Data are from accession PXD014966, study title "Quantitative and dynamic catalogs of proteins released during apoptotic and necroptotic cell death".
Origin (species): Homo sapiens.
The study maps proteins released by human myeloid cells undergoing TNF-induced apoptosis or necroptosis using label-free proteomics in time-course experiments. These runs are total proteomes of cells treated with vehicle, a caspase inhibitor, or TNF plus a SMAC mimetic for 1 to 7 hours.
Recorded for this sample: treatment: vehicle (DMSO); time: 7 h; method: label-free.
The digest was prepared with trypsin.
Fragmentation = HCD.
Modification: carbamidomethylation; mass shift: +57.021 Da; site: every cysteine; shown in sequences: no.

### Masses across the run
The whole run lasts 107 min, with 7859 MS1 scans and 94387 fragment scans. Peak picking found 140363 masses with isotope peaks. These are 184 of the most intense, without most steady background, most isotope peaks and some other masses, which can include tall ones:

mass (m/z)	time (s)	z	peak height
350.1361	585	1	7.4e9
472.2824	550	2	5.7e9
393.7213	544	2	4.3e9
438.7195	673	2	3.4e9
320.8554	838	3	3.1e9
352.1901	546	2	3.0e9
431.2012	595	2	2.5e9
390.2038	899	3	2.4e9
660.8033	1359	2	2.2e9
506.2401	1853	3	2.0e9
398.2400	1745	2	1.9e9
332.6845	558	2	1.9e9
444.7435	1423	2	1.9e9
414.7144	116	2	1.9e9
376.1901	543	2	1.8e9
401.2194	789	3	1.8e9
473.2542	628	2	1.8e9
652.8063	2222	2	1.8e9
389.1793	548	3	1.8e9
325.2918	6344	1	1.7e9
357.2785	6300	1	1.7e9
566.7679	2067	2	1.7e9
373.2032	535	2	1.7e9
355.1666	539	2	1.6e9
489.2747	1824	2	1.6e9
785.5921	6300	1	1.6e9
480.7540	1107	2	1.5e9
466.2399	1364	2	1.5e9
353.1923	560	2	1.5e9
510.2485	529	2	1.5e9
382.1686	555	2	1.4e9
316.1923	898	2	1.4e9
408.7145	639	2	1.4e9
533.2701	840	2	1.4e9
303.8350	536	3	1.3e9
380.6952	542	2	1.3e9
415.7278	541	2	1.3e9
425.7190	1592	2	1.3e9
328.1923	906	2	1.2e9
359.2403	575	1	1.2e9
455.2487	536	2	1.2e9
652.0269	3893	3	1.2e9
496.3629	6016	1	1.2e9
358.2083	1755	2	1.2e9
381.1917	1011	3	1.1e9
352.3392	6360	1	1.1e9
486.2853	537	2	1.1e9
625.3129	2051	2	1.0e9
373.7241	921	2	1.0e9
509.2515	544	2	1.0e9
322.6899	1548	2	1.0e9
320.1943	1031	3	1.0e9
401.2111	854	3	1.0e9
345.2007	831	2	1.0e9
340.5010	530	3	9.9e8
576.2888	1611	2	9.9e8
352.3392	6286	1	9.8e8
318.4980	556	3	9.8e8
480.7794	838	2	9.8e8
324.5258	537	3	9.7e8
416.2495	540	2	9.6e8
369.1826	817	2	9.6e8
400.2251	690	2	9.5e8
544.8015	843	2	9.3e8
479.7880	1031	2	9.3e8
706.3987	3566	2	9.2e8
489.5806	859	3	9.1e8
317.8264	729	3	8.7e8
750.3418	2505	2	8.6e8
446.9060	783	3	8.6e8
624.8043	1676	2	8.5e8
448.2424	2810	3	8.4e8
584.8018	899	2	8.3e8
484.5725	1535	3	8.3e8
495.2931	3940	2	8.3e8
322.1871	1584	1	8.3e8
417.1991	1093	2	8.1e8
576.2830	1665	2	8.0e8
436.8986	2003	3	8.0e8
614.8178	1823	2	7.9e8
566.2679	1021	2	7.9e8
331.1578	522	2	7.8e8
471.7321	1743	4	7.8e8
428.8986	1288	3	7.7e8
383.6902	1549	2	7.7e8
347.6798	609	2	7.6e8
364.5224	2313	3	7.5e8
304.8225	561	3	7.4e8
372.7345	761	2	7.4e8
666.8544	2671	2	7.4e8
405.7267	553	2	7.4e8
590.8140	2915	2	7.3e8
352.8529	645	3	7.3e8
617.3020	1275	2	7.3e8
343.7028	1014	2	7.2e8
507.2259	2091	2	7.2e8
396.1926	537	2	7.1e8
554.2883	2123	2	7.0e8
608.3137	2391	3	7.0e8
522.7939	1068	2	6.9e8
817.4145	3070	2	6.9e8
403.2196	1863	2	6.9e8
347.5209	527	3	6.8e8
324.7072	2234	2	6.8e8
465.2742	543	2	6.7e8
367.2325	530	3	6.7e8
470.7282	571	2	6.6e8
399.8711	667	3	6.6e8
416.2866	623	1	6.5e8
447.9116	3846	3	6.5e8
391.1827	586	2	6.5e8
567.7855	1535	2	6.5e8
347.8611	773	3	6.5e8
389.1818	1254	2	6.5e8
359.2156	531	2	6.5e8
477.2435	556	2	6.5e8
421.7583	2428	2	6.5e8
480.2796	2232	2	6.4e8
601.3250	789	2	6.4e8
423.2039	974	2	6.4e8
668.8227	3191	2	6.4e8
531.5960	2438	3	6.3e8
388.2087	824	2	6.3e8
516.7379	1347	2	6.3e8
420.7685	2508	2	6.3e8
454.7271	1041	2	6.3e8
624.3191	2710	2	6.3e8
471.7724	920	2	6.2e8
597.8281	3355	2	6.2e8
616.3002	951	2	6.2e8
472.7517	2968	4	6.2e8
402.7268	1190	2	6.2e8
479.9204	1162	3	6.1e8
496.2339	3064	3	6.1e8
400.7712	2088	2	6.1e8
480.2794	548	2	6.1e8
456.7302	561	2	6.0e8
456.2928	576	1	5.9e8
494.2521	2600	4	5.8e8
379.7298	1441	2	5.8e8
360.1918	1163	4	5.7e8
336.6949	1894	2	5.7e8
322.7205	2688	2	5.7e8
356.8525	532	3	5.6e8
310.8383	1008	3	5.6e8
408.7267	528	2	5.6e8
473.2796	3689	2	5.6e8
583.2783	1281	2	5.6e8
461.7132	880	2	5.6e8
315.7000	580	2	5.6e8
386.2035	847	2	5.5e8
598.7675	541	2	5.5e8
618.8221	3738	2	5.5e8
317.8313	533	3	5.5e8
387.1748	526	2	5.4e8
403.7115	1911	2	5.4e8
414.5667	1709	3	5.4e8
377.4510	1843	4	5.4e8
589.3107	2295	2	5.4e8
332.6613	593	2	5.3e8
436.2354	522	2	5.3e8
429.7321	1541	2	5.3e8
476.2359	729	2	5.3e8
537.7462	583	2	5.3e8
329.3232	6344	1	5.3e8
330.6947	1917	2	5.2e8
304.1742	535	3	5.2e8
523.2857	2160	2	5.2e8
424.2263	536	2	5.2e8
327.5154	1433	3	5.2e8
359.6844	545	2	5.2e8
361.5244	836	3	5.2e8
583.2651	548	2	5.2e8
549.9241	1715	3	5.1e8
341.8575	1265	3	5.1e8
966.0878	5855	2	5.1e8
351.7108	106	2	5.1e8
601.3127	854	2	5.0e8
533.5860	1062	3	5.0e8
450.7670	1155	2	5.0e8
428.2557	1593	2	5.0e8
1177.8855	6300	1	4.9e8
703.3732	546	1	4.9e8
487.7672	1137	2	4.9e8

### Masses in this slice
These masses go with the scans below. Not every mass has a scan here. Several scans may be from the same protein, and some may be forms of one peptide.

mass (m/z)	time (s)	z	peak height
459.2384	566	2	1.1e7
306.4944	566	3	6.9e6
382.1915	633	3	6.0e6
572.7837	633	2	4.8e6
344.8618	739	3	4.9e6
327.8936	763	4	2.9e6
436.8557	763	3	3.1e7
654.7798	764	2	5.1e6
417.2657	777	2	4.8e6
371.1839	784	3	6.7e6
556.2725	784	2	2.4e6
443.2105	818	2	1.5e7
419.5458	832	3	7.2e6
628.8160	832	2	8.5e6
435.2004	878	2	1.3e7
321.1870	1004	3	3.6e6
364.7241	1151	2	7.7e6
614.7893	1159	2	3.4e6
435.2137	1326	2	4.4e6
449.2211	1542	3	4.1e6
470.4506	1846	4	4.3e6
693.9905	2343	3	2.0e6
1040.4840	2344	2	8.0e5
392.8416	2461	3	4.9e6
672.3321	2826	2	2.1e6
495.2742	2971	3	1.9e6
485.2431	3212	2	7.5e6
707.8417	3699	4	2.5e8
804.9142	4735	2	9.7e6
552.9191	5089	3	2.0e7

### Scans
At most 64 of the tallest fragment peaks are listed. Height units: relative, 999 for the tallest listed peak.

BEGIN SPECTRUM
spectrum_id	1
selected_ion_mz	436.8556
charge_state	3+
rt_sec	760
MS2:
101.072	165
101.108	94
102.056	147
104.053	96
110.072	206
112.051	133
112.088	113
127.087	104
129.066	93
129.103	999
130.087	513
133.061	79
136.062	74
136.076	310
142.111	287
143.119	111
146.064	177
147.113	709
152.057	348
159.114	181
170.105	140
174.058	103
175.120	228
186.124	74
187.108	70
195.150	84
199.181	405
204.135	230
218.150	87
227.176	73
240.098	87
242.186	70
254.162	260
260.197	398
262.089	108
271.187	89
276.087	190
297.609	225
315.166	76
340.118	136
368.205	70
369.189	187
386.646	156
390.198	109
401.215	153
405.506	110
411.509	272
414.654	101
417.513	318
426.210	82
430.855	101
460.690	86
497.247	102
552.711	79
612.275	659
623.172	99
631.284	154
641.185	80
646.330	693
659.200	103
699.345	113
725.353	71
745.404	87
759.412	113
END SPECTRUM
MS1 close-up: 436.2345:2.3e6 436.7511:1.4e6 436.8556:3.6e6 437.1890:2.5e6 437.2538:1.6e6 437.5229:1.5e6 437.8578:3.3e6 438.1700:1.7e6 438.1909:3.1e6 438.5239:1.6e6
Ion assignments:
147.11  y1 +K
204.14  y2 +G
390.20  y4 +GE
759.41  y7 +QLQ
254.16  b2 +RP
129.10  y1-H2O
130.09  y1-NH3
186.12  y2-H2O
187.11  y2-NH3
315.17  y3-H2O
430.86  prec-H2O 3+
101.07  immonium Q
101.11  immonium K
102.06  immonium E
112.09  immonium R-NH3
Peptide: RPDQQLQGEGK with an iron(III) ion in place of three protons (+52.911 Da) (unlocalised) (0.90)
Source protein: SERPINE1 mRNA-binding protein 1 (SERBP1, Q8NC51)

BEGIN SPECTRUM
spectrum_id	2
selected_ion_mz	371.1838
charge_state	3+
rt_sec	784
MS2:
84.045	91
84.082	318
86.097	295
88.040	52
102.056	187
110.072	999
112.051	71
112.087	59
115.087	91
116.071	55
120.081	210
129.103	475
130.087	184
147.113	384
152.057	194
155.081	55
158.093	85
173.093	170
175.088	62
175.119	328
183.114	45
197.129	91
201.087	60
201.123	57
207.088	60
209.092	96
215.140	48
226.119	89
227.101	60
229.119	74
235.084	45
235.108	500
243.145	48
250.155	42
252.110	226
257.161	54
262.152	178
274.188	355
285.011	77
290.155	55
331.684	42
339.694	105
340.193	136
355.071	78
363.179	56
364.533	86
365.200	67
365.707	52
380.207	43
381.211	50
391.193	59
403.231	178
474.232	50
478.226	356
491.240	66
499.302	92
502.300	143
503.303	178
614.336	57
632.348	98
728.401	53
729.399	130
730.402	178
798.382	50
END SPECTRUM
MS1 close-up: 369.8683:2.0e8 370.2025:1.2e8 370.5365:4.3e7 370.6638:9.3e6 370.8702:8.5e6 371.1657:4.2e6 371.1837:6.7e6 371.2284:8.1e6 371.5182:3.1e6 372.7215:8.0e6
Ion assignments:
147.11  y1 +K
798.38  y7
201.09  b2 +AE
129.10  y1-H2O
130.09  y1-NH3
257.16  y2-H2O
173.09  a2
84.05  immonium E-H2O
84.08  immonium K-NH3
86.10  immonium L/I
88.04  immonium D
102.06  immonium E
110.07  immonium H
Peptide: AELDAEHAQK (0.90)
Source protein: Dysbindin (DTNBP1, Q96EV8)

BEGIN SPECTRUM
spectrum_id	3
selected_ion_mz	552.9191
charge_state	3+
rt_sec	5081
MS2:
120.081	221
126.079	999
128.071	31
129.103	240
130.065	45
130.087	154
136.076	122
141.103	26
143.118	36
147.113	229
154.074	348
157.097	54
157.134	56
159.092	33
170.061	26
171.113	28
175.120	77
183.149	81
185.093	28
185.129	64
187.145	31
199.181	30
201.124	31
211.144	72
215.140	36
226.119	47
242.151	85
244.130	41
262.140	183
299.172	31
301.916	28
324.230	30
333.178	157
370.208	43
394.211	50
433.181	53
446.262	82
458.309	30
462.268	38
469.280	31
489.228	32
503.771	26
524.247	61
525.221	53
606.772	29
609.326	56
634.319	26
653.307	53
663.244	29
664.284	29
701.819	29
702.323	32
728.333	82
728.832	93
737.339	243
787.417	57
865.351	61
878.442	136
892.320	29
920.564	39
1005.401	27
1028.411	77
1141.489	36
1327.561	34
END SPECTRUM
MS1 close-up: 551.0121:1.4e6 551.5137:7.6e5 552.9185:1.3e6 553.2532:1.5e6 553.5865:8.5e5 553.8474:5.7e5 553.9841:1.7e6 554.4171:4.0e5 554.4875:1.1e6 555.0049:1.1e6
Ion assignments:
175.12  y1 +R
1141.49  y9
606.77  y10 2+ +A
244.13  b3 +GSV
226.12  b3-H2O
136.08  immonium Y
Peptide: GSVAEAEDCYNTALR picked at isotope +1 (0.50); alternatively SLEHPSGPSDTATDDK (0.10)
More than one sequence is compatible with the scan.
Source protein: UDP-N-acetylglucosamine--peptide N-acetylglucosaminyltransferase 110 kDa subunit (OGT, O15294), if the peptide is right

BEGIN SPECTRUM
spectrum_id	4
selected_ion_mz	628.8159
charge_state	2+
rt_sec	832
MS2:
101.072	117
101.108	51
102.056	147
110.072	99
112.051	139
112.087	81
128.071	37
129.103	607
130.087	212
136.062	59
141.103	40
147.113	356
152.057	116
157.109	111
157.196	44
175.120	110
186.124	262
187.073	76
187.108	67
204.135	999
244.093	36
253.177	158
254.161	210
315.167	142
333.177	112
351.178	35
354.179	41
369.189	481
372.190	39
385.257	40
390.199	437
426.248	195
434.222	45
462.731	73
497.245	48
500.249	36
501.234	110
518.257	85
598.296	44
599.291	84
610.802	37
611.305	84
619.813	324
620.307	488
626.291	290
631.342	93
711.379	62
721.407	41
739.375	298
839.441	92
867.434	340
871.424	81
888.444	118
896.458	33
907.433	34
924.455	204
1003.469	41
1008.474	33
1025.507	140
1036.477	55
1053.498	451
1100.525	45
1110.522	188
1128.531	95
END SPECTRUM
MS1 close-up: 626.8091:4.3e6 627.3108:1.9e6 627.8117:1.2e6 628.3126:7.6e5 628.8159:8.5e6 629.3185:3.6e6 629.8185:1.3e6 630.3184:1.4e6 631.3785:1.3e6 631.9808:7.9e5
Relative to scan 1, the neutral mass is about 51.93 Da lighter. Recurring here: that scan's b2, y1, y2 and y4.
Ion assignments:
147.11  y1 +K
204.14  y2 +G
333.18  y3 +E
390.20  y4 +G
518.26  y5 +Q
631.34  y6 +L
888.44  y8 +QQ[Deamidated]
1003.47  y9 +D
1100.53  y10 +P
254.16  b2 +RP
369.19  b3 +D
497.25  b4 +Q
626.29  b5 +Q[Deamidated]
739.38  b6 +L
867.43  b7 +Q
434.22  b7 2+
924.46  b8 +G
462.73  b8 2+
1053.50  b9 +E
1110.52  b10 +G
129.10  y1-H2O
130.09  y1-NH3
186.12  y2-H2O
187.11  y2-NH3
315.17  y3-H2O
372.19  y4-H2O
500.25  y5-H2O
501.23  y5-NH3
871.42  y8-NH3
351.18  b3-H2O
907.43  b8-NH3
1036.48  b9-NH3
598.30  a5
711.38  a6
839.44  a7
896.46  a8
1025.51  a9
619.81  prec-H2O 2+
620.31  prec-NH3 2+
187.07  GE internal
244.09  DQ internal
101.07  immonium Q
101.11  immonium K
102.06  immonium E
112.09  immonium R-NH3
Peptide: RPDQQ[Deamidated]LQGEGK (0.95)
Source protein: SERPINE1 mRNA-binding protein 1 (SERBP1, Q8NC51)

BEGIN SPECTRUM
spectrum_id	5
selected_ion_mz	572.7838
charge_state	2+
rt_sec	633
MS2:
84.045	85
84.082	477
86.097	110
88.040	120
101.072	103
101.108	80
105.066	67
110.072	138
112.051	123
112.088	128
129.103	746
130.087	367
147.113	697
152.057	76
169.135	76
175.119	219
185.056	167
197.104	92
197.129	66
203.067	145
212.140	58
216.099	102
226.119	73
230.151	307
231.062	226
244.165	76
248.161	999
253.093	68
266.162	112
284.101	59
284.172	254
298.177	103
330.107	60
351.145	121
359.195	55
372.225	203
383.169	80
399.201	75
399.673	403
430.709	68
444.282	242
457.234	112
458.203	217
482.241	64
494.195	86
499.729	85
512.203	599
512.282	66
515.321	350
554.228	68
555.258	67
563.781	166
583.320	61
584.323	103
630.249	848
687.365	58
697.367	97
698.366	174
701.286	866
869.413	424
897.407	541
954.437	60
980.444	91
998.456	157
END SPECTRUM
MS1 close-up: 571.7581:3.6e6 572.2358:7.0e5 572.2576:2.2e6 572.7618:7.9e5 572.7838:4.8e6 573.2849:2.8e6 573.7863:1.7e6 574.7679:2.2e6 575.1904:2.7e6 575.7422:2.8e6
Ion assignments:
147.11  y1 +K
248.16  y2 +T
444.28  y4 +PV
515.32  y5 +A
687.37  y7 +GD
458.20  b4
630.25  b6 +GD
701.29  b7 +A
351.15  b7 2+
399.67  b8 2+ +P
897.41  b9 +V
998.46  b10 +T
499.73  b10 2+
129.10  y1-H2O
130.09  y1-NH3
230.15  y2-H2O
197.10  b2-NH3
980.44  b10-H2O
869.41  a9
563.78  prec-H2O 2+
169.14  PV-CO internal
197.13  PV internal
298.18  PVT internal
84.05  immonium E-H2O
84.08  immonium K-NH3
88.04  immonium D
101.11  immonium K
112.09  immonium R-NH3
Peptide: GREDGDAPVTK (0.99)
Source protein: DIS3-like exonuclease 2 (DIS3L2, Q8IYB7)
Probable second peptide in the scan: DDSQNAIDHK, charge 2, m/z 571.76; its peaks: b2 231.06, y2 284.17, y3 399.20, y4 512.28, y5 583.32, y6 697.37

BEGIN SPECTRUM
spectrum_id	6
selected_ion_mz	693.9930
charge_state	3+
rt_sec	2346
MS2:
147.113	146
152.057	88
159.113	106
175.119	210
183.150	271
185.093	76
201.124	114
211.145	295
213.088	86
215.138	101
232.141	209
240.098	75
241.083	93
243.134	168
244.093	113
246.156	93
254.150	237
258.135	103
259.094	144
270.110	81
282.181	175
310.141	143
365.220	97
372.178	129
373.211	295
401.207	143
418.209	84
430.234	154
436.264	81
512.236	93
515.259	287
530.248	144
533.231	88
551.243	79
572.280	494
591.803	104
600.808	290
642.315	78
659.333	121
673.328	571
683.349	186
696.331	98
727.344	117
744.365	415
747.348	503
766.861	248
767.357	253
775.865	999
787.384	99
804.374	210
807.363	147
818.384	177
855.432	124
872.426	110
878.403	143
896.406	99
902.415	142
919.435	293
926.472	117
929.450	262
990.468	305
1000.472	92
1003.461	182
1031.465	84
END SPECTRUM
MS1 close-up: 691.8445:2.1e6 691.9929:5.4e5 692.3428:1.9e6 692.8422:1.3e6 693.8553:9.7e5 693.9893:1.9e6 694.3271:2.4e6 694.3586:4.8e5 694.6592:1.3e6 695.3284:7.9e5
Ion assignments:
175.12  y1 +R
232.14  y2 +G
418.21  y4 +GE
515.26  y5 +P
258.14  y5 2+
572.28  y6 +G
673.33  y7 +T
744.37  y8 +A
872.43  y9 +Q
929.45  y10 +G
1000.47  y11 +A
727.34  y16 2+
775.87  y17 2+ +P
401.21  b4
530.25  b5 +E
896.41  b9
766.86  y17-H2O 2+
767.36  y17-NH3 2+
254.15  b3-H2O
512.24  b5-H2O
878.40  b9-H2O
373.21  a4
185.09  PS internal
201.12  SL internal
213.09  PD internal
215.14  LE-CO internal
241.08  EE-H2O internal
243.13  LE internal
244.09  GEG internal
259.09  EE internal
270.11  PDG internal
310.14  PPD internal
372.18  LEE internal
Peptide: ASLEEPPDGPSAGQATGPGEGR (0.99)
Source protein: Phosphatidylserine synthase 2 (PTDSS2, Q9BVG9)

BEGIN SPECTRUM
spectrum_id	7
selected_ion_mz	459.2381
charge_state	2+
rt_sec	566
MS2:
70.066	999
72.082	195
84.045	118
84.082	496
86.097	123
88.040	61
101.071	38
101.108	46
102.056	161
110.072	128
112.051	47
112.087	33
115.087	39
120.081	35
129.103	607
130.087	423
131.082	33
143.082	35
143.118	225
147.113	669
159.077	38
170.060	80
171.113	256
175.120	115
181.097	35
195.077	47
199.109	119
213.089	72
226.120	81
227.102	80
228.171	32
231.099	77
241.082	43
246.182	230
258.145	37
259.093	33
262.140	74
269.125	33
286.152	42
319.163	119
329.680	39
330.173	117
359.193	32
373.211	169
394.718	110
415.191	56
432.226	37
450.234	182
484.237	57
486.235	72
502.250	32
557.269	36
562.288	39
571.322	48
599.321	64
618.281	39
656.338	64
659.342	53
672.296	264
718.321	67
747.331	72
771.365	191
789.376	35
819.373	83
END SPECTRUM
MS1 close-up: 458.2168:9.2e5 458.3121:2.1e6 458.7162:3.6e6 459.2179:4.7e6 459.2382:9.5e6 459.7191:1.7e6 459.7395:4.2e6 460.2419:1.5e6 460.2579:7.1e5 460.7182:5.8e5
Ion assignments:
147.11  y1 +K
262.14  y2 +D
319.16  y3 +G
394.72  y7 2+
286.15  b2 +ER
415.19  b3 +E
486.24  b4 +A
599.32  b5 +L
656.34  b6 +G
771.37  b7 +D
129.10  y1-H2O
130.09  y1-NH3
269.13  b2-NH3
102.06  a1
571.32  a5
450.23  prec-H2O 2+
84.05  immonium E-H2O
84.08  immonium K-NH3
86.10  immonium L/I
88.04  immonium D
101.11  immonium K
112.09  immonium R-NH3
Peptide: EREALGDK (0.99)
Source protein: Ribosome production factor 1 (RPF1, Q9H9Y2)

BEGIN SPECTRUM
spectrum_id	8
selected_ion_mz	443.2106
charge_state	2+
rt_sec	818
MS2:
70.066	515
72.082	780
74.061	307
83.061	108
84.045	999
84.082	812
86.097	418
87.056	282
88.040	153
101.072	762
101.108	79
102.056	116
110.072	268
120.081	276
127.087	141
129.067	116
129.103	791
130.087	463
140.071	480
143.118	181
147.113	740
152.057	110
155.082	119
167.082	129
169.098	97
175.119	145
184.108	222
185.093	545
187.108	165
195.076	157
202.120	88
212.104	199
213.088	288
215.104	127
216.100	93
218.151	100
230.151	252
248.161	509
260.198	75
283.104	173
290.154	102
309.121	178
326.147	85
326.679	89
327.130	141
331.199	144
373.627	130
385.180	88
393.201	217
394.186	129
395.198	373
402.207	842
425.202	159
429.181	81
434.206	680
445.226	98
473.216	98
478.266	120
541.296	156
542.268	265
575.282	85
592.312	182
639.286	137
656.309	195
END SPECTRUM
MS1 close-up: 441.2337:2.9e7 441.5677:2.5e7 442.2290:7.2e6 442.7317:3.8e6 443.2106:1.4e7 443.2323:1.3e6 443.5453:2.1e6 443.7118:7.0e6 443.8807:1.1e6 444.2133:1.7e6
Ion assignments:
147.11  y1 +K
248.16  y2 +T
395.20  y3 +M[Oxidation]
542.27  y4 +F
656.31  y5 +N
129.10  y1-H2O
130.09  y1-NH3
230.15  y2-H2O
331.20  y3-CH4SO
478.27  y4-CH4SO
592.31  y5-CH4SO
639.29  y5-NH3
212.10  b2-H2O
213.09  b2-NH3
326.15  b3-H2O
327.13  b3-NH3
473.22  b4-H2O
101.07  a1
202.12  a2
434.21  prec-H2O 2+
74.06  immonium T
84.05  immonium Q-NH3
84.08  immonium K-NH3
87.06  immonium N
101.11  immonium K
120.08  immonium F
Peptide: QTNFM[Oxidation]TK (0.99)
Source protein: Tyrosine--tRNA ligase, cytoplasmic (YARS1, P54577)

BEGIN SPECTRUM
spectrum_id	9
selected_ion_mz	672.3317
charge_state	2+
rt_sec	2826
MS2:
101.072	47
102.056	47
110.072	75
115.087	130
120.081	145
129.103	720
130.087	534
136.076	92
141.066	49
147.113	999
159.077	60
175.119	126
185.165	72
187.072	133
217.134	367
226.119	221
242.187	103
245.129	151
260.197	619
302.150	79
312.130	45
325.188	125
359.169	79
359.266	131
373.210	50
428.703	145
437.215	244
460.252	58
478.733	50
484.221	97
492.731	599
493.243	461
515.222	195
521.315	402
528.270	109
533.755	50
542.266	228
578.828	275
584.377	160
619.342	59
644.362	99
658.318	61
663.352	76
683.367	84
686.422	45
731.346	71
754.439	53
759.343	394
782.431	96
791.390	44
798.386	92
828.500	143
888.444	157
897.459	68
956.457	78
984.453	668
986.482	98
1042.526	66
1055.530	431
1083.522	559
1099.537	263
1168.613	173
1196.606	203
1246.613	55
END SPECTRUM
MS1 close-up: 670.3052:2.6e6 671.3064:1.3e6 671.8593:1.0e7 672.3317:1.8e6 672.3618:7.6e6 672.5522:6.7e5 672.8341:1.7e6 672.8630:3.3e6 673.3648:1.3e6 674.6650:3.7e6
Ion assignments:
175.12  y1 +R
619.34  y5
791.39  y7 +GD
888.44  y8 +P
1042.53  y10 +GP
1099.54  y11 +G
1246.61  y12 +F
245.13  b2 +PF
302.15  b3 +G
359.17  b4 +G
217.13  a2
102.06  immonium E
120.08  immonium F
Peptide: PFGGPPGDELTTR (0.95)
Source protein: ARF GTPase-activating protein GIT1 (GIT1, Q9Y2X7)

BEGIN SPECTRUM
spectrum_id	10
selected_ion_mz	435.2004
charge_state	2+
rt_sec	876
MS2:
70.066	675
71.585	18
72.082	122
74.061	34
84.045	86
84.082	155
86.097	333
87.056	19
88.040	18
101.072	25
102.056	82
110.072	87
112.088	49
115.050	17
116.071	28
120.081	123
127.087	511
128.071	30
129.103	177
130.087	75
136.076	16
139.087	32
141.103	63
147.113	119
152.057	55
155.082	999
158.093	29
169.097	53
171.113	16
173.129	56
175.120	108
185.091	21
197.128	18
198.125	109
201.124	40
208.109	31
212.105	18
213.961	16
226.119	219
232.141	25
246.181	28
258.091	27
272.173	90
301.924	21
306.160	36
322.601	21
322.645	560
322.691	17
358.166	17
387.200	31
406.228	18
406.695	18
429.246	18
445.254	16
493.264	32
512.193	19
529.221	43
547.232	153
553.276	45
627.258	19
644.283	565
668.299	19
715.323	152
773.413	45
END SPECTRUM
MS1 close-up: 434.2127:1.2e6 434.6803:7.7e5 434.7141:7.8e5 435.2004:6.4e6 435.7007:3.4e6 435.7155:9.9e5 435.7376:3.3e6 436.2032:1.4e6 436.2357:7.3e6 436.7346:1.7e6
Ion assignments:
116.07  y1 +P
272.17  y2 +R
387.20  y3 +D
547.23  y4 +C
644.28  y5 +P
322.65  y5 2+
715.32  y6 +A
358.17  y6 2+
406.70  y7 2+ +P
155.08  b2 +GP
226.12  b3 +A
529.22  y4-H2O
627.26  y5-NH3
208.11  b3-H2O
127.09  a2
198.13  a3
141.10  PA-CO internal
169.10  PA internal
258.09  PC internal
70.07  immonium P
88.04  immonium D
112.09  immonium R-NH3
Peptide: GPAPCDRP (0.99)
Source protein: Docking protein 3 (DOK3, Q7L591)

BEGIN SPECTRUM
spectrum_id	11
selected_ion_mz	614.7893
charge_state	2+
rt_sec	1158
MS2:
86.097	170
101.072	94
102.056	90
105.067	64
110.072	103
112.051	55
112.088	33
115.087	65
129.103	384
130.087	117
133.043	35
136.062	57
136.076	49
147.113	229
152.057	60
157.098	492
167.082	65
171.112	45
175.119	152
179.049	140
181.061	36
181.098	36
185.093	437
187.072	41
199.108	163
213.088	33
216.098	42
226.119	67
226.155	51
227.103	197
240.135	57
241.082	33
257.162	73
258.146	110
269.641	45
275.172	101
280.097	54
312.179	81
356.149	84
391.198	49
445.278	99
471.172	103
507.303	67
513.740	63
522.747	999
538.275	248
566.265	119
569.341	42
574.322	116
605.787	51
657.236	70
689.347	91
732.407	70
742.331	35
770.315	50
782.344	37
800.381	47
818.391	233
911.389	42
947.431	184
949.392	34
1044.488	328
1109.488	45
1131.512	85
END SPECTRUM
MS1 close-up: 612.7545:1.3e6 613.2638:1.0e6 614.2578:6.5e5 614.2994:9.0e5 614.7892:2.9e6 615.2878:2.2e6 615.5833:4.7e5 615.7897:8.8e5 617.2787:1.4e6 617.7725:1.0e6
Ion assignments:
147.11  y1 +K
275.17  y2 +Q
445.28  y4 +GI
574.32  y5 +E
689.35  y6 +D
818.39  y7 +E
947.43  y8 +E
1044.49  y9 +P
522.75  y9 2+
1131.51  y10 +S
566.27  y10 2+
185.09  b2 +PS
129.10  y1-H2O
130.09  y1-NH3
257.16  y2-H2O
258.15  y2-NH3
800.38  y7-H2O
513.74  y9-H2O 2+
167.08  b2-H2O
157.10  a2
605.79  prec-H2O 2+
171.11  GI internal
187.07  EG internal
199.11  PE-CO internal
227.10  PE internal
356.15  PEE internal
471.17  PEED internal
657.24  PEEDEG internal
86.10  immonium L/I
101.07  immonium Q
102.06  immonium E
Peptide: PSPEEDEGIQK (0.99)
Source protein: Protein canopy homolog 3 (CNPY3, Q9BT09)

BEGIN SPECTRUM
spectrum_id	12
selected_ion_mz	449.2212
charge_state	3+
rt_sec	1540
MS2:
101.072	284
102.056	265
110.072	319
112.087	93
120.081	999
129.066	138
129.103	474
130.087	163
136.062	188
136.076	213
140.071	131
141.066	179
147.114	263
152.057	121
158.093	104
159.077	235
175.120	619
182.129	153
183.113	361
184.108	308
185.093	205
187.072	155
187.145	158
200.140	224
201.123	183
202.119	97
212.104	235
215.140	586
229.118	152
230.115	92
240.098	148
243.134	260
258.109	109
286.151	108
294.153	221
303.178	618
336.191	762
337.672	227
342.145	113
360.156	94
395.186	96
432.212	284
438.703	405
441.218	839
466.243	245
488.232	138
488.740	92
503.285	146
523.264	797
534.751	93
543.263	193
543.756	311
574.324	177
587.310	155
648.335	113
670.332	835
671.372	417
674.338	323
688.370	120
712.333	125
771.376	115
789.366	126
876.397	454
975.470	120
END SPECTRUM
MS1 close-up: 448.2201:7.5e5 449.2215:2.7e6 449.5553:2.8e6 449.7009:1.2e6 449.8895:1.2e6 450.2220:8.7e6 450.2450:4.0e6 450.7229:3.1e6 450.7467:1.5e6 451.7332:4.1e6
Ion assignments:
175.12  y1 +R
303.18  y2 +Q
587.31  y4 +HF
294.15  y4 2+
674.34  y5 +S
337.67  y5 2+
789.37  y6 +D
395.19  y6 2+
876.40  y7 +S
438.70  y7 2+
975.47  y8 +V
488.23  y8 2+
243.13  b2 +LE
158.09  y1-NH3
286.15  y2-NH3
543.26  y9-H2O 2+
543.76  y9-NH3 2+
215.14  a2
101.07  immonium Q
102.06  immonium E
110.07  immonium H
112.09  immonium R-NH3
120.08  immonium F
Peptide: LEQVSDSHFQR (0.99)
Source protein: Nuclear receptor corepressor 1 (NCOR1, O75376)

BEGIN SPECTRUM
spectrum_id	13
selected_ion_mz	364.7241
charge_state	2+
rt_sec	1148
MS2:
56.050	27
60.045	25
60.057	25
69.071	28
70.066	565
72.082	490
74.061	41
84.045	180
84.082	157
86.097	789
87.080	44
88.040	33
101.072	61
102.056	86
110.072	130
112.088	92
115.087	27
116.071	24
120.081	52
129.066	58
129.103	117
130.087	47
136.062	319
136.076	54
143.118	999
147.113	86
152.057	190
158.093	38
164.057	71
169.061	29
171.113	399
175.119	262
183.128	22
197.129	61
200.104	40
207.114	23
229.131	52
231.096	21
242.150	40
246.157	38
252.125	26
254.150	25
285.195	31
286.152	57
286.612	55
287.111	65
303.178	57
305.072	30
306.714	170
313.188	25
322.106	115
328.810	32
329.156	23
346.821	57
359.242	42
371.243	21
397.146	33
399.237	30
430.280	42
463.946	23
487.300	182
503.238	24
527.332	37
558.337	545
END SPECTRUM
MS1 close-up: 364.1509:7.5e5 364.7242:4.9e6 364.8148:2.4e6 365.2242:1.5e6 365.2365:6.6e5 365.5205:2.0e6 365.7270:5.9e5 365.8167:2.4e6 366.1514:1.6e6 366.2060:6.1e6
Ion assignments:
175.12  y1 +R
246.16  y2 +A
359.24  y3 +I
430.28  y4 +A
487.30  y5 +G
558.34  y6 +A
171.11  b2 +AV
242.15  b3 +A
158.09  y1-NH3
229.13  y2-NH3
143.12  a2
101.07  AG-CO internal
129.07  AG internal
200.10  AGA internal
313.19  AGAI internal
72.08  immonium V
86.10  immonium L/I
112.09  immonium R-NH3
Peptide: AVAGAIAR (0.98)
Source protein: Docking protein 3 (DOK3, Q7L591)

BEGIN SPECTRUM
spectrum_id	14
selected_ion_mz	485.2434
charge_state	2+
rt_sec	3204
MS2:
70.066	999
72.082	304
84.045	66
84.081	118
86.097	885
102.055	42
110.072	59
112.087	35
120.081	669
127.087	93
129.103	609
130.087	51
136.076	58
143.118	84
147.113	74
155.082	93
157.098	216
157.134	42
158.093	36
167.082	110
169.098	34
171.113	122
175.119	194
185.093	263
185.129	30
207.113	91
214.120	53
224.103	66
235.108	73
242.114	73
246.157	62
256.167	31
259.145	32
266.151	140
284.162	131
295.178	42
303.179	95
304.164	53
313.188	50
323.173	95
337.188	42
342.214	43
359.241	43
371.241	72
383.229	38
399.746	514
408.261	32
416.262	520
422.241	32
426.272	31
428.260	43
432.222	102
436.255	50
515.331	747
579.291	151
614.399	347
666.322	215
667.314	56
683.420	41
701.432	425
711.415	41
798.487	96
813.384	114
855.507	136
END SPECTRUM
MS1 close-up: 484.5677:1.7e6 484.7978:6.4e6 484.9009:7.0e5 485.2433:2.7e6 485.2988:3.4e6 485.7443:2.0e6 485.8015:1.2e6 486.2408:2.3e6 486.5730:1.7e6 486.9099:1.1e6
Ion assignments:
175.12  y1 +R
303.18  y3 +AG
432.22  y4 +E
579.29  y5 +F
666.32  y6 +S
813.38  y7 +F
157.10  b2 +GV
304.16  b3 +F
667.31  b6 +SFE
158.09  y1-NH3
129.10  a2
72.08  immonium V
84.05  immonium E-H2O
102.06  immonium E
112.09  immonium R-NH3
120.08  immonium F
Peptide: GVFSFEAGR (0.99)
Source protein: Docking protein 3 (DOK3, Q7L591)
Probable second peptide in the scan: LGPSVVGLAR, charge 2, m/z 484.80; its peaks: b2 171.11, y2 246.16, y3 359.24, y4 416.26, y5 515.33, y6 614.40, y7 701.43, y8 798.49, y9 855.51

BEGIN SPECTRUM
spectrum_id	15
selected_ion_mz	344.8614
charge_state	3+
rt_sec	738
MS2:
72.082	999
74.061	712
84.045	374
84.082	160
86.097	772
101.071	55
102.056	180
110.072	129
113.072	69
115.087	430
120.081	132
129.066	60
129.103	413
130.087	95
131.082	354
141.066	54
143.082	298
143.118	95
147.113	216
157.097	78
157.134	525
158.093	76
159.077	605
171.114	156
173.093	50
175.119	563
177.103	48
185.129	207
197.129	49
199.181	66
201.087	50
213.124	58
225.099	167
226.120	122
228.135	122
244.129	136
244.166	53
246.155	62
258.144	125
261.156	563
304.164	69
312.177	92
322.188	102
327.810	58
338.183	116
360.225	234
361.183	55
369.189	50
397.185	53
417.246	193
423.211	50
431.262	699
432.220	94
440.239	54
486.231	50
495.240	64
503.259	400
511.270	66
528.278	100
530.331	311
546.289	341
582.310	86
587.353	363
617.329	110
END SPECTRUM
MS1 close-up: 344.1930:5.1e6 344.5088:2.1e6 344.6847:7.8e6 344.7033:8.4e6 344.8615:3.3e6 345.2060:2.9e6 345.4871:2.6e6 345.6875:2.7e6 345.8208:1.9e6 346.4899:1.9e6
Ion assignments:
175.12  y1 +R
312.18  y2 +H
440.24  y3 +Q
511.27  y4 +A
582.31  y5 +A
225.10  b2 +SH
338.18  b3 +L
158.09  y1-NH3
423.21  y3-NH3
84.05  immonium Q-NH3
86.10  immonium L/I
101.07  immonium Q
110.07  immonium H
Peptide: SHLLAAQHR (0.95)
Source protein: Docking protein 3 (DOK3, Q7L591)

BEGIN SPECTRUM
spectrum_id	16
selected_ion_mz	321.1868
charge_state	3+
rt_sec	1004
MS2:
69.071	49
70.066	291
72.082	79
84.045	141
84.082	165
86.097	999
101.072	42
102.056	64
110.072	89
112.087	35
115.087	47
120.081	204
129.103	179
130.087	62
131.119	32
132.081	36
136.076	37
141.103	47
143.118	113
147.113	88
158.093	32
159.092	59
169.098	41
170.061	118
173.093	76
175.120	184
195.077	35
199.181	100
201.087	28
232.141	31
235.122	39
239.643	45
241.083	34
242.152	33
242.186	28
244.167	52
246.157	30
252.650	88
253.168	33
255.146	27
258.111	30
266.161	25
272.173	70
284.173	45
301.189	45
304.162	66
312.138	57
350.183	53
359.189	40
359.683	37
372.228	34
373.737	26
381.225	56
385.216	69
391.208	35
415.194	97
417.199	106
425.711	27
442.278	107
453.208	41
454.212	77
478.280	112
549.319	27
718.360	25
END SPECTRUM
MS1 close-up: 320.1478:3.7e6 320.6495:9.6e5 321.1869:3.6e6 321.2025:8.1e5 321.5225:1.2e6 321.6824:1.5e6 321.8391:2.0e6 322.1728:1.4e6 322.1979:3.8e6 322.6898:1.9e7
Ion assignments:
147.11  y1 +K
284.17  y2 +H
381.23  y3 +P
478.28  y4 +P
239.64  y4 2+
304.16  y5 2+ +E
129.10  y1-H2O
130.09  y1-NH3
266.16  y2-H2O
718.36  y6-NH3
359.19  y6-H2O 2+
359.68  y6-NH3 2+
199.18  a2
70.07  immonium P
84.05  immonium E-H2O
84.08  immonium K-NH3
86.10  immonium L/I
101.07  immonium Q
102.06  immonium E
110.07  immonium H
Peptide: IIQEPPHK (0.99)
Source protein: Transcription elongation regulator 1 (TCERG1, O14776)

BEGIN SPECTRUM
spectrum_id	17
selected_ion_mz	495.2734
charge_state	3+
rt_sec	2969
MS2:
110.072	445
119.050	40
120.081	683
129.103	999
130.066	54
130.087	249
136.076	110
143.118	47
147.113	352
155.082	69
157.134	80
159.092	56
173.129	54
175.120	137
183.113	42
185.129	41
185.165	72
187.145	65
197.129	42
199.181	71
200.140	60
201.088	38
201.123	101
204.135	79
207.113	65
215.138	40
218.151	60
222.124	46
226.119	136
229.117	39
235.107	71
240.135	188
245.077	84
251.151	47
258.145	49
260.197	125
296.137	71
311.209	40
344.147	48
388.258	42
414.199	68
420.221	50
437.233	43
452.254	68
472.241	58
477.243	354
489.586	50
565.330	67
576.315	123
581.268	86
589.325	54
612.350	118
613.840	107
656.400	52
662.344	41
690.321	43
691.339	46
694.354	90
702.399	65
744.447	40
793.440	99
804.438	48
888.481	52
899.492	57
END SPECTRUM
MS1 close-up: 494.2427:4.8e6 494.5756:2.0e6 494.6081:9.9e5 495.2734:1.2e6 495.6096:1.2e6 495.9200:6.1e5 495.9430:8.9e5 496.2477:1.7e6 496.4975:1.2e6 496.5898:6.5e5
Ion assignments:
147.11  y1 +K
204.14  y2 +G
388.26  y4 +AI
612.35  y6 +SH
899.49  y9 +SSL
472.24  b4
129.10  y1-H2O
130.09  y1-NH3
226.12  b2-H2O
296.14  SHA internal
344.15  DEV internal
110.07  immonium H
Peptide: KDEVISSLSHAIGK (0.85)
Source protein: Centrosomal protein POC5 (POC5, Q8NA72)
Probable second peptide in the scan: SQIHDIVLVGGSTR, charge 3, m/z 494.61; its peaks: y1 175.12, y4 420.22, y5 477.24, y6 576.32, b5 581.27, b6 694.35

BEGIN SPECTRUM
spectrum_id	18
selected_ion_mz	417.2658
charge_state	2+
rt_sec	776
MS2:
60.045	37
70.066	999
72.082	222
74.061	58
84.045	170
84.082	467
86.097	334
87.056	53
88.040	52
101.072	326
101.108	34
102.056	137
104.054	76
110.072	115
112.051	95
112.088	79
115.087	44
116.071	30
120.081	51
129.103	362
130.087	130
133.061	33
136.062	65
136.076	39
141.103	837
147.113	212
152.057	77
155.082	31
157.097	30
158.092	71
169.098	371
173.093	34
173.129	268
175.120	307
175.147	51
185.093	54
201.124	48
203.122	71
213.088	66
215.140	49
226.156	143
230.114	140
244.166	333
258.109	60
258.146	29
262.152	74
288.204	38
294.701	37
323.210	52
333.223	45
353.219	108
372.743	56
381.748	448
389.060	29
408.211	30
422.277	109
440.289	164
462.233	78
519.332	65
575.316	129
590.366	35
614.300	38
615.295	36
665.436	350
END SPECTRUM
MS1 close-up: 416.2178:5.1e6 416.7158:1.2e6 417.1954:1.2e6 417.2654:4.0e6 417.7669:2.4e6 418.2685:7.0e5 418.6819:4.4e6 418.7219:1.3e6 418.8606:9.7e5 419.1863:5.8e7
Ion assignments:
147.11  y1 +K
244.17  y2 +P
440.29  y4 +PV
665.44  y6 +PK
333.22  y6 2+
381.75  y7 2+ +P
169.10  b2 +AP
590.37  b6
129.10  y1-H2O
130.09  y1-NH3
226.16  y2-H2O
422.28  y4-H2O
141.10  a2
323.21  PPK internal
519.33  PPKPV internal
70.07  immonium P
72.08  immonium V
84.08  immonium K-NH3
101.11  immonium K
Peptide: APPKPVPK (0.98)
Source protein: Ribosome production factor 1 (RPF1, Q9H9Y2)

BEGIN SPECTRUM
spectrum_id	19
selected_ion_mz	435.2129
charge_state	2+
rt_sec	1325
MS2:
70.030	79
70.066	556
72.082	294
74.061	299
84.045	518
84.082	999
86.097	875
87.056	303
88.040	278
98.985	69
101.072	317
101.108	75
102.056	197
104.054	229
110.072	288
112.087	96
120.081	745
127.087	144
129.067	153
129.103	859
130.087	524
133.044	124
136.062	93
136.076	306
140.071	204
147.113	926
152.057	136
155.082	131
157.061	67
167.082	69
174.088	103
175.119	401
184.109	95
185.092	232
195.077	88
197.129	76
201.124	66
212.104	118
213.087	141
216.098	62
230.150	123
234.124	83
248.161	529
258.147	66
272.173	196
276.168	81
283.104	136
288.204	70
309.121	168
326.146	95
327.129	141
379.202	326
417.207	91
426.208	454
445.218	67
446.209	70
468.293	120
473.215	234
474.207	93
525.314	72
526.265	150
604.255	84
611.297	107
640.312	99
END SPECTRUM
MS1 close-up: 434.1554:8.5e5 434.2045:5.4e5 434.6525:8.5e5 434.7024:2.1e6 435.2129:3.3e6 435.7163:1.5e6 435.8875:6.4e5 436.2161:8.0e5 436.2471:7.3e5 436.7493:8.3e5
Against scan 8, the neutral mass is about 16.00 Da lighter. Shared peaks include that scan's y1 and y2. Shifted by that mass: scan 8's y3 to 379.20, y4 to 526.27, y5 to 640.31.
Ion assignments:
147.11  y1 +K
248.16  y2 +T
379.20  y3 +M
526.27  y4 +F
640.31  y5 +N
129.10  y1-H2O
130.09  y1-NH3
230.15  y2-H2O
212.10  b2-H2O
213.09  b2-NH3
326.15  b3-H2O
327.13  b3-NH3
473.22  b4-H2O
604.26  b5-H2O
101.07  a1
426.21  prec-H2O 2+
74.06  immonium T
84.05  immonium Q-NH3
84.08  immonium K-NH3
87.06  immonium N
101.11  immonium K
104.05  immonium M
120.08  immonium F
Peptide: QTNFMTK (0.99)
Source protein: Tyrosine--tRNA ligase, cytoplasmic (YARS1, P54577)

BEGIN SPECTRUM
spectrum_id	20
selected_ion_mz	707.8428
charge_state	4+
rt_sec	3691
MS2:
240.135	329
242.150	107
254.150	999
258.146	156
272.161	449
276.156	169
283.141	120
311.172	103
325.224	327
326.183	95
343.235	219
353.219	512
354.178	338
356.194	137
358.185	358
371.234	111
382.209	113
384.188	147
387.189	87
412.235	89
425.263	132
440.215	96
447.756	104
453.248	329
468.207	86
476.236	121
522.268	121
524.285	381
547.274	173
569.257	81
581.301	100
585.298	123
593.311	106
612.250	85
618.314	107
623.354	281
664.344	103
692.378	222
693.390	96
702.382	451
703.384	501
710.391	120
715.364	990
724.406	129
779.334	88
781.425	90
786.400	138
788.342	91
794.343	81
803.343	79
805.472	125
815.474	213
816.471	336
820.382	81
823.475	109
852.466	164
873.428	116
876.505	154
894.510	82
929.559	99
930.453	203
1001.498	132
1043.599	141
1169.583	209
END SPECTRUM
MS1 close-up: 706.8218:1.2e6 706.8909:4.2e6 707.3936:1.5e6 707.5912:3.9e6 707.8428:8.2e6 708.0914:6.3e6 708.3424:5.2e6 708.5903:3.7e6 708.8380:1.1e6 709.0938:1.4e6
Ion assignments: nothing assigned
Peptide: none found

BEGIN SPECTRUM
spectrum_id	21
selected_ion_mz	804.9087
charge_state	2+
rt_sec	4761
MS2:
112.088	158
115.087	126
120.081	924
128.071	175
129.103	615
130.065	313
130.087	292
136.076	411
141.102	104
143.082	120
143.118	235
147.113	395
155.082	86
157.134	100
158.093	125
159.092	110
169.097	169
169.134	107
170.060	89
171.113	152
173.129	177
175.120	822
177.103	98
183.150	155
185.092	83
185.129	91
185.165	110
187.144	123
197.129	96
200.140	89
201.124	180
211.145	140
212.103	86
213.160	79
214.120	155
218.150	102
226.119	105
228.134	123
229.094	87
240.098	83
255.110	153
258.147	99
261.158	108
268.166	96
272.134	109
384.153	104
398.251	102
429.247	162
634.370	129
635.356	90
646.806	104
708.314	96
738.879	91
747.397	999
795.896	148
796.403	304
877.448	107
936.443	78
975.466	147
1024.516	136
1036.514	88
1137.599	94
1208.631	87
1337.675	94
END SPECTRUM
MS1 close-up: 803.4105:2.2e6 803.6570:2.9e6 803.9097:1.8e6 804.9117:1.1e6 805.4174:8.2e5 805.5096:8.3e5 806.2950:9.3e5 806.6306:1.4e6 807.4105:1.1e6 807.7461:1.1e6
Ion assignments:
175.12  y1 +R
634.37  y6
877.45  y8 +NE
1024.52  y9 +F
1137.60  y10 +L
1208.63  y11 +A
1337.68  y12 +E
747.40  y13 2+ +R
272.13  b2 +DR
975.47  b8
646.81  b11 2+ +FVA
158.09  y1-NH3
738.88  y13-NH3 2+
255.11  b2-NH3
384.15  b3-NH3
795.90  prec-H2O 2+
796.40  prec-NH3 2+
115.09  AA-CO internal
143.08  AA internal
143.12  VA-CO internal
157.13  AL-CO internal
171.11  VA internal
185.13  AL internal
214.12  AAA internal
261.16  LF internal
112.09  immonium R-NH3
120.08  immonium F
Peptide: DREALFNEFVAAAR (0.99)
Source protein: Transcription elongation regulator 1 (TCERG1, O14776)

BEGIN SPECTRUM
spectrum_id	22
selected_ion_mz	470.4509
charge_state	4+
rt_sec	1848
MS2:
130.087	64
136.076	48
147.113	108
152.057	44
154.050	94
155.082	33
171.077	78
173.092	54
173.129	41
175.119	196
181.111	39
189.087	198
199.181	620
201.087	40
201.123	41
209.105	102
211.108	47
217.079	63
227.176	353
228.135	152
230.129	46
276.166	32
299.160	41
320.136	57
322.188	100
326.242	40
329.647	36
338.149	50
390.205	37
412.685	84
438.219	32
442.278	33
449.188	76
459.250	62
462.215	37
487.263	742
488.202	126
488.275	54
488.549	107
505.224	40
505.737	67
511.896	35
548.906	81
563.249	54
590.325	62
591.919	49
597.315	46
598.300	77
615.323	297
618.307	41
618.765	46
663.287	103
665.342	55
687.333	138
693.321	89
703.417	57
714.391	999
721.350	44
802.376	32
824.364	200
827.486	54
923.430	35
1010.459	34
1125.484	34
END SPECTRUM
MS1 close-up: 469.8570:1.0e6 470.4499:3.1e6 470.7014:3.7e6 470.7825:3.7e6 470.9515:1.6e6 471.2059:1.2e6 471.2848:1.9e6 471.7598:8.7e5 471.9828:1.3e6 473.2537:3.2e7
Ion assignments:
175.12  y1 +R
322.19  y2 +F
459.25  y3 +H
230.13  y3 2+
693.32  y5 +D[Dehydrated]H
824.36  y6 +M
412.69  y6 2+
923.43  y7 +V
462.22  y7 2+
1010.46  y8 +S
505.74  y8 2+
1125.48  y9 +D
563.25  y9 2+
663.29  y11 2+ +AE
511.90  y13 3+ +AH
217.08  b2 +SE
618.77  y10-H2O 2+
189.09  a2
Peptide: SEEAHAEDSVMD[Dehydrated]HHFR (0.85)
Source protein: SERPINE1 mRNA-binding protein 1 (SERBP1, Q8NC51)

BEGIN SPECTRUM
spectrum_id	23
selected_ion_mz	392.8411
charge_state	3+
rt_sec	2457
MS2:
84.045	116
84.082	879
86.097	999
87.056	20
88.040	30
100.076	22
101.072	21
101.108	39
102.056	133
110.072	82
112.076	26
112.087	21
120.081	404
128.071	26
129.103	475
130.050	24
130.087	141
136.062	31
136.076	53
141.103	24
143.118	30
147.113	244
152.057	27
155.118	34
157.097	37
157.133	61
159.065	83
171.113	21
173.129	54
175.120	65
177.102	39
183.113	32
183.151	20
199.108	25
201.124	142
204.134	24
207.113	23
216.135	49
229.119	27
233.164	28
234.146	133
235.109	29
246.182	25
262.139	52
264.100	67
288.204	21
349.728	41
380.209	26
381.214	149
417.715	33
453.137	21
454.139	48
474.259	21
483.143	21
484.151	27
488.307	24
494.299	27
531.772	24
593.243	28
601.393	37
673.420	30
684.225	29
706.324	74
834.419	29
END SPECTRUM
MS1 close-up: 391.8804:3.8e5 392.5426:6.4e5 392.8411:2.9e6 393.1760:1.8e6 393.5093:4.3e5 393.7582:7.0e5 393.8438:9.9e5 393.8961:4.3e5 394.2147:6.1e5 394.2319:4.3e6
Ion assignments:
147.11  y1 +K
234.15  y2 +S
381.21  y3 +F
494.30  y4 +I
216.14  b2 +KS
483.14  b4 +D[Cation:Fe]V
129.10  y1-H2O
130.09  y1-NH3
199.11  b2-NH3
101.11  a1
84.05  immonium E-H2O
84.08  immonium K-NH3
86.10  immonium L/I
102.06  immonium E
120.08  immonium F
Peptide: KSDVEAIFSK with an iron(III) ion in place of three protons (+52.911 Da) (unlocalised) (0.90)
Source protein: Heterogeneous nuclear ribonucleoproteins C1/C2 (HNRNPC, P07910) (or a close relative)

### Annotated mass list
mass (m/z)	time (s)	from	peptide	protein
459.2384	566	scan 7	EREALGDK	RPF1
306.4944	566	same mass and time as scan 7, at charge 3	EREALGDK	RPF1
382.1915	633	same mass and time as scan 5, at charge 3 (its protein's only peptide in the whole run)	GREDGDAPVTK	DIS3L2 (rests on one peptide)
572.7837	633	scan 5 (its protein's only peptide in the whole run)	GREDGDAPVTK	DIS3L2 (rests on one peptide)
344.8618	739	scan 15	SHLLAAQHR	DOK3
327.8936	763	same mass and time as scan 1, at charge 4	RPDQQLQGEGK plus an iron(III) ion in place of three protons (+52.911 Da), site not determined	SERBP1
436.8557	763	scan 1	RPDQQLQGEGK plus an iron(III) ion in place of three protons (+52.911 Da), site not determined	SERBP1
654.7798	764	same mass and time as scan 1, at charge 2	RPDQQLQGEGK with an iron(III) ion in place of three protons (+52.911 Da) (unlocalised)	SERBP1
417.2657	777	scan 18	APPKPVPK	RPF1
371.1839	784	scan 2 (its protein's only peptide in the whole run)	AELDAEHAQK	DTNBP1 (rests on one peptide)
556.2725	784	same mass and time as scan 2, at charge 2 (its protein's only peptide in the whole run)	AELDAEHAQK	DTNBP1 (rests on one peptide)
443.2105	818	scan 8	QTNFM[Oxidation]TK	YARS1
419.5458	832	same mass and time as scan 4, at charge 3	RPDQQ[Deamidated]LQGEGK	SERBP1
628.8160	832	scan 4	RPDQQ[Deamidated]LQGEGK	SERBP1
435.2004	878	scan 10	GPAPCDRP	DOK3
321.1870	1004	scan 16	IIQEPPHK	TCERG1
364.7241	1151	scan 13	AVAGAIAR	DOK3
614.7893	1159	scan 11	PSPEEDEGIQK	CNPY3
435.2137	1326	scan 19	QTNFMTK	YARS1
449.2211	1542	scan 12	LEQVSDSHFQR	NCOR1
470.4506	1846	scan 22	SEEAHAEDSVMD[Dehydrated]HHFR	SERBP1
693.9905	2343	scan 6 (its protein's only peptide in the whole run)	ASLEEPPDGPSAGQATGPGEGR	PTDSS2 (rests on one peptide)
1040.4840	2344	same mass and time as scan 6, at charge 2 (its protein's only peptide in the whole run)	ASLEEPPDGPSAGQATGPGEGR	PTDSS2 (rests on one peptide)
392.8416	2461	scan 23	KSDVEAIFSK with an iron(III) ion in place of three protons (+52.911 Da); the site is not settled	HNRNPC (or a close relative)
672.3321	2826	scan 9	PFGGPPGDELTTR	GIT1
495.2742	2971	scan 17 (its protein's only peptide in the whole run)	KDEVISSLSHAIGK	POC5 (rests on one peptide)
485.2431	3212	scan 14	GVFSFEAGR	DOK3
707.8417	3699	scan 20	not assigned	-
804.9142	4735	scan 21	DREALFNEFVAAAR	TCERG1
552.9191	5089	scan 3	GSVAEAEDCYNTALR picked at isotope +1 (uncertain)	OGT, if the peptide is right

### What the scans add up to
- Scans 1, 4 and 22: 2 peptides of SERPINE1 mRNA-binding protein 1 (SERBP1, Q8NC51). These scans cover residues 112-122 and 330-345 of its 408 residues.
- Scans 7 and 18: 2 peptides of Ribosome production factor 1 (RPF1, Q9H9Y2). These scans cover residues 88-103 of its 349 residues.
- Scans 10, 13, 14 and 15: 4 peptides of Docking protein 3 (DOK3, Q7L591). These scans cover residues 159-167, 272-280, 302-309 and 489-496 of its 496 residues.
- Scans 16 and 21: 2 peptides of Transcription elongation regulator 1 (TCERG1, O14776). These scans cover residues 571-578 and 768-781 of its 1098 residues.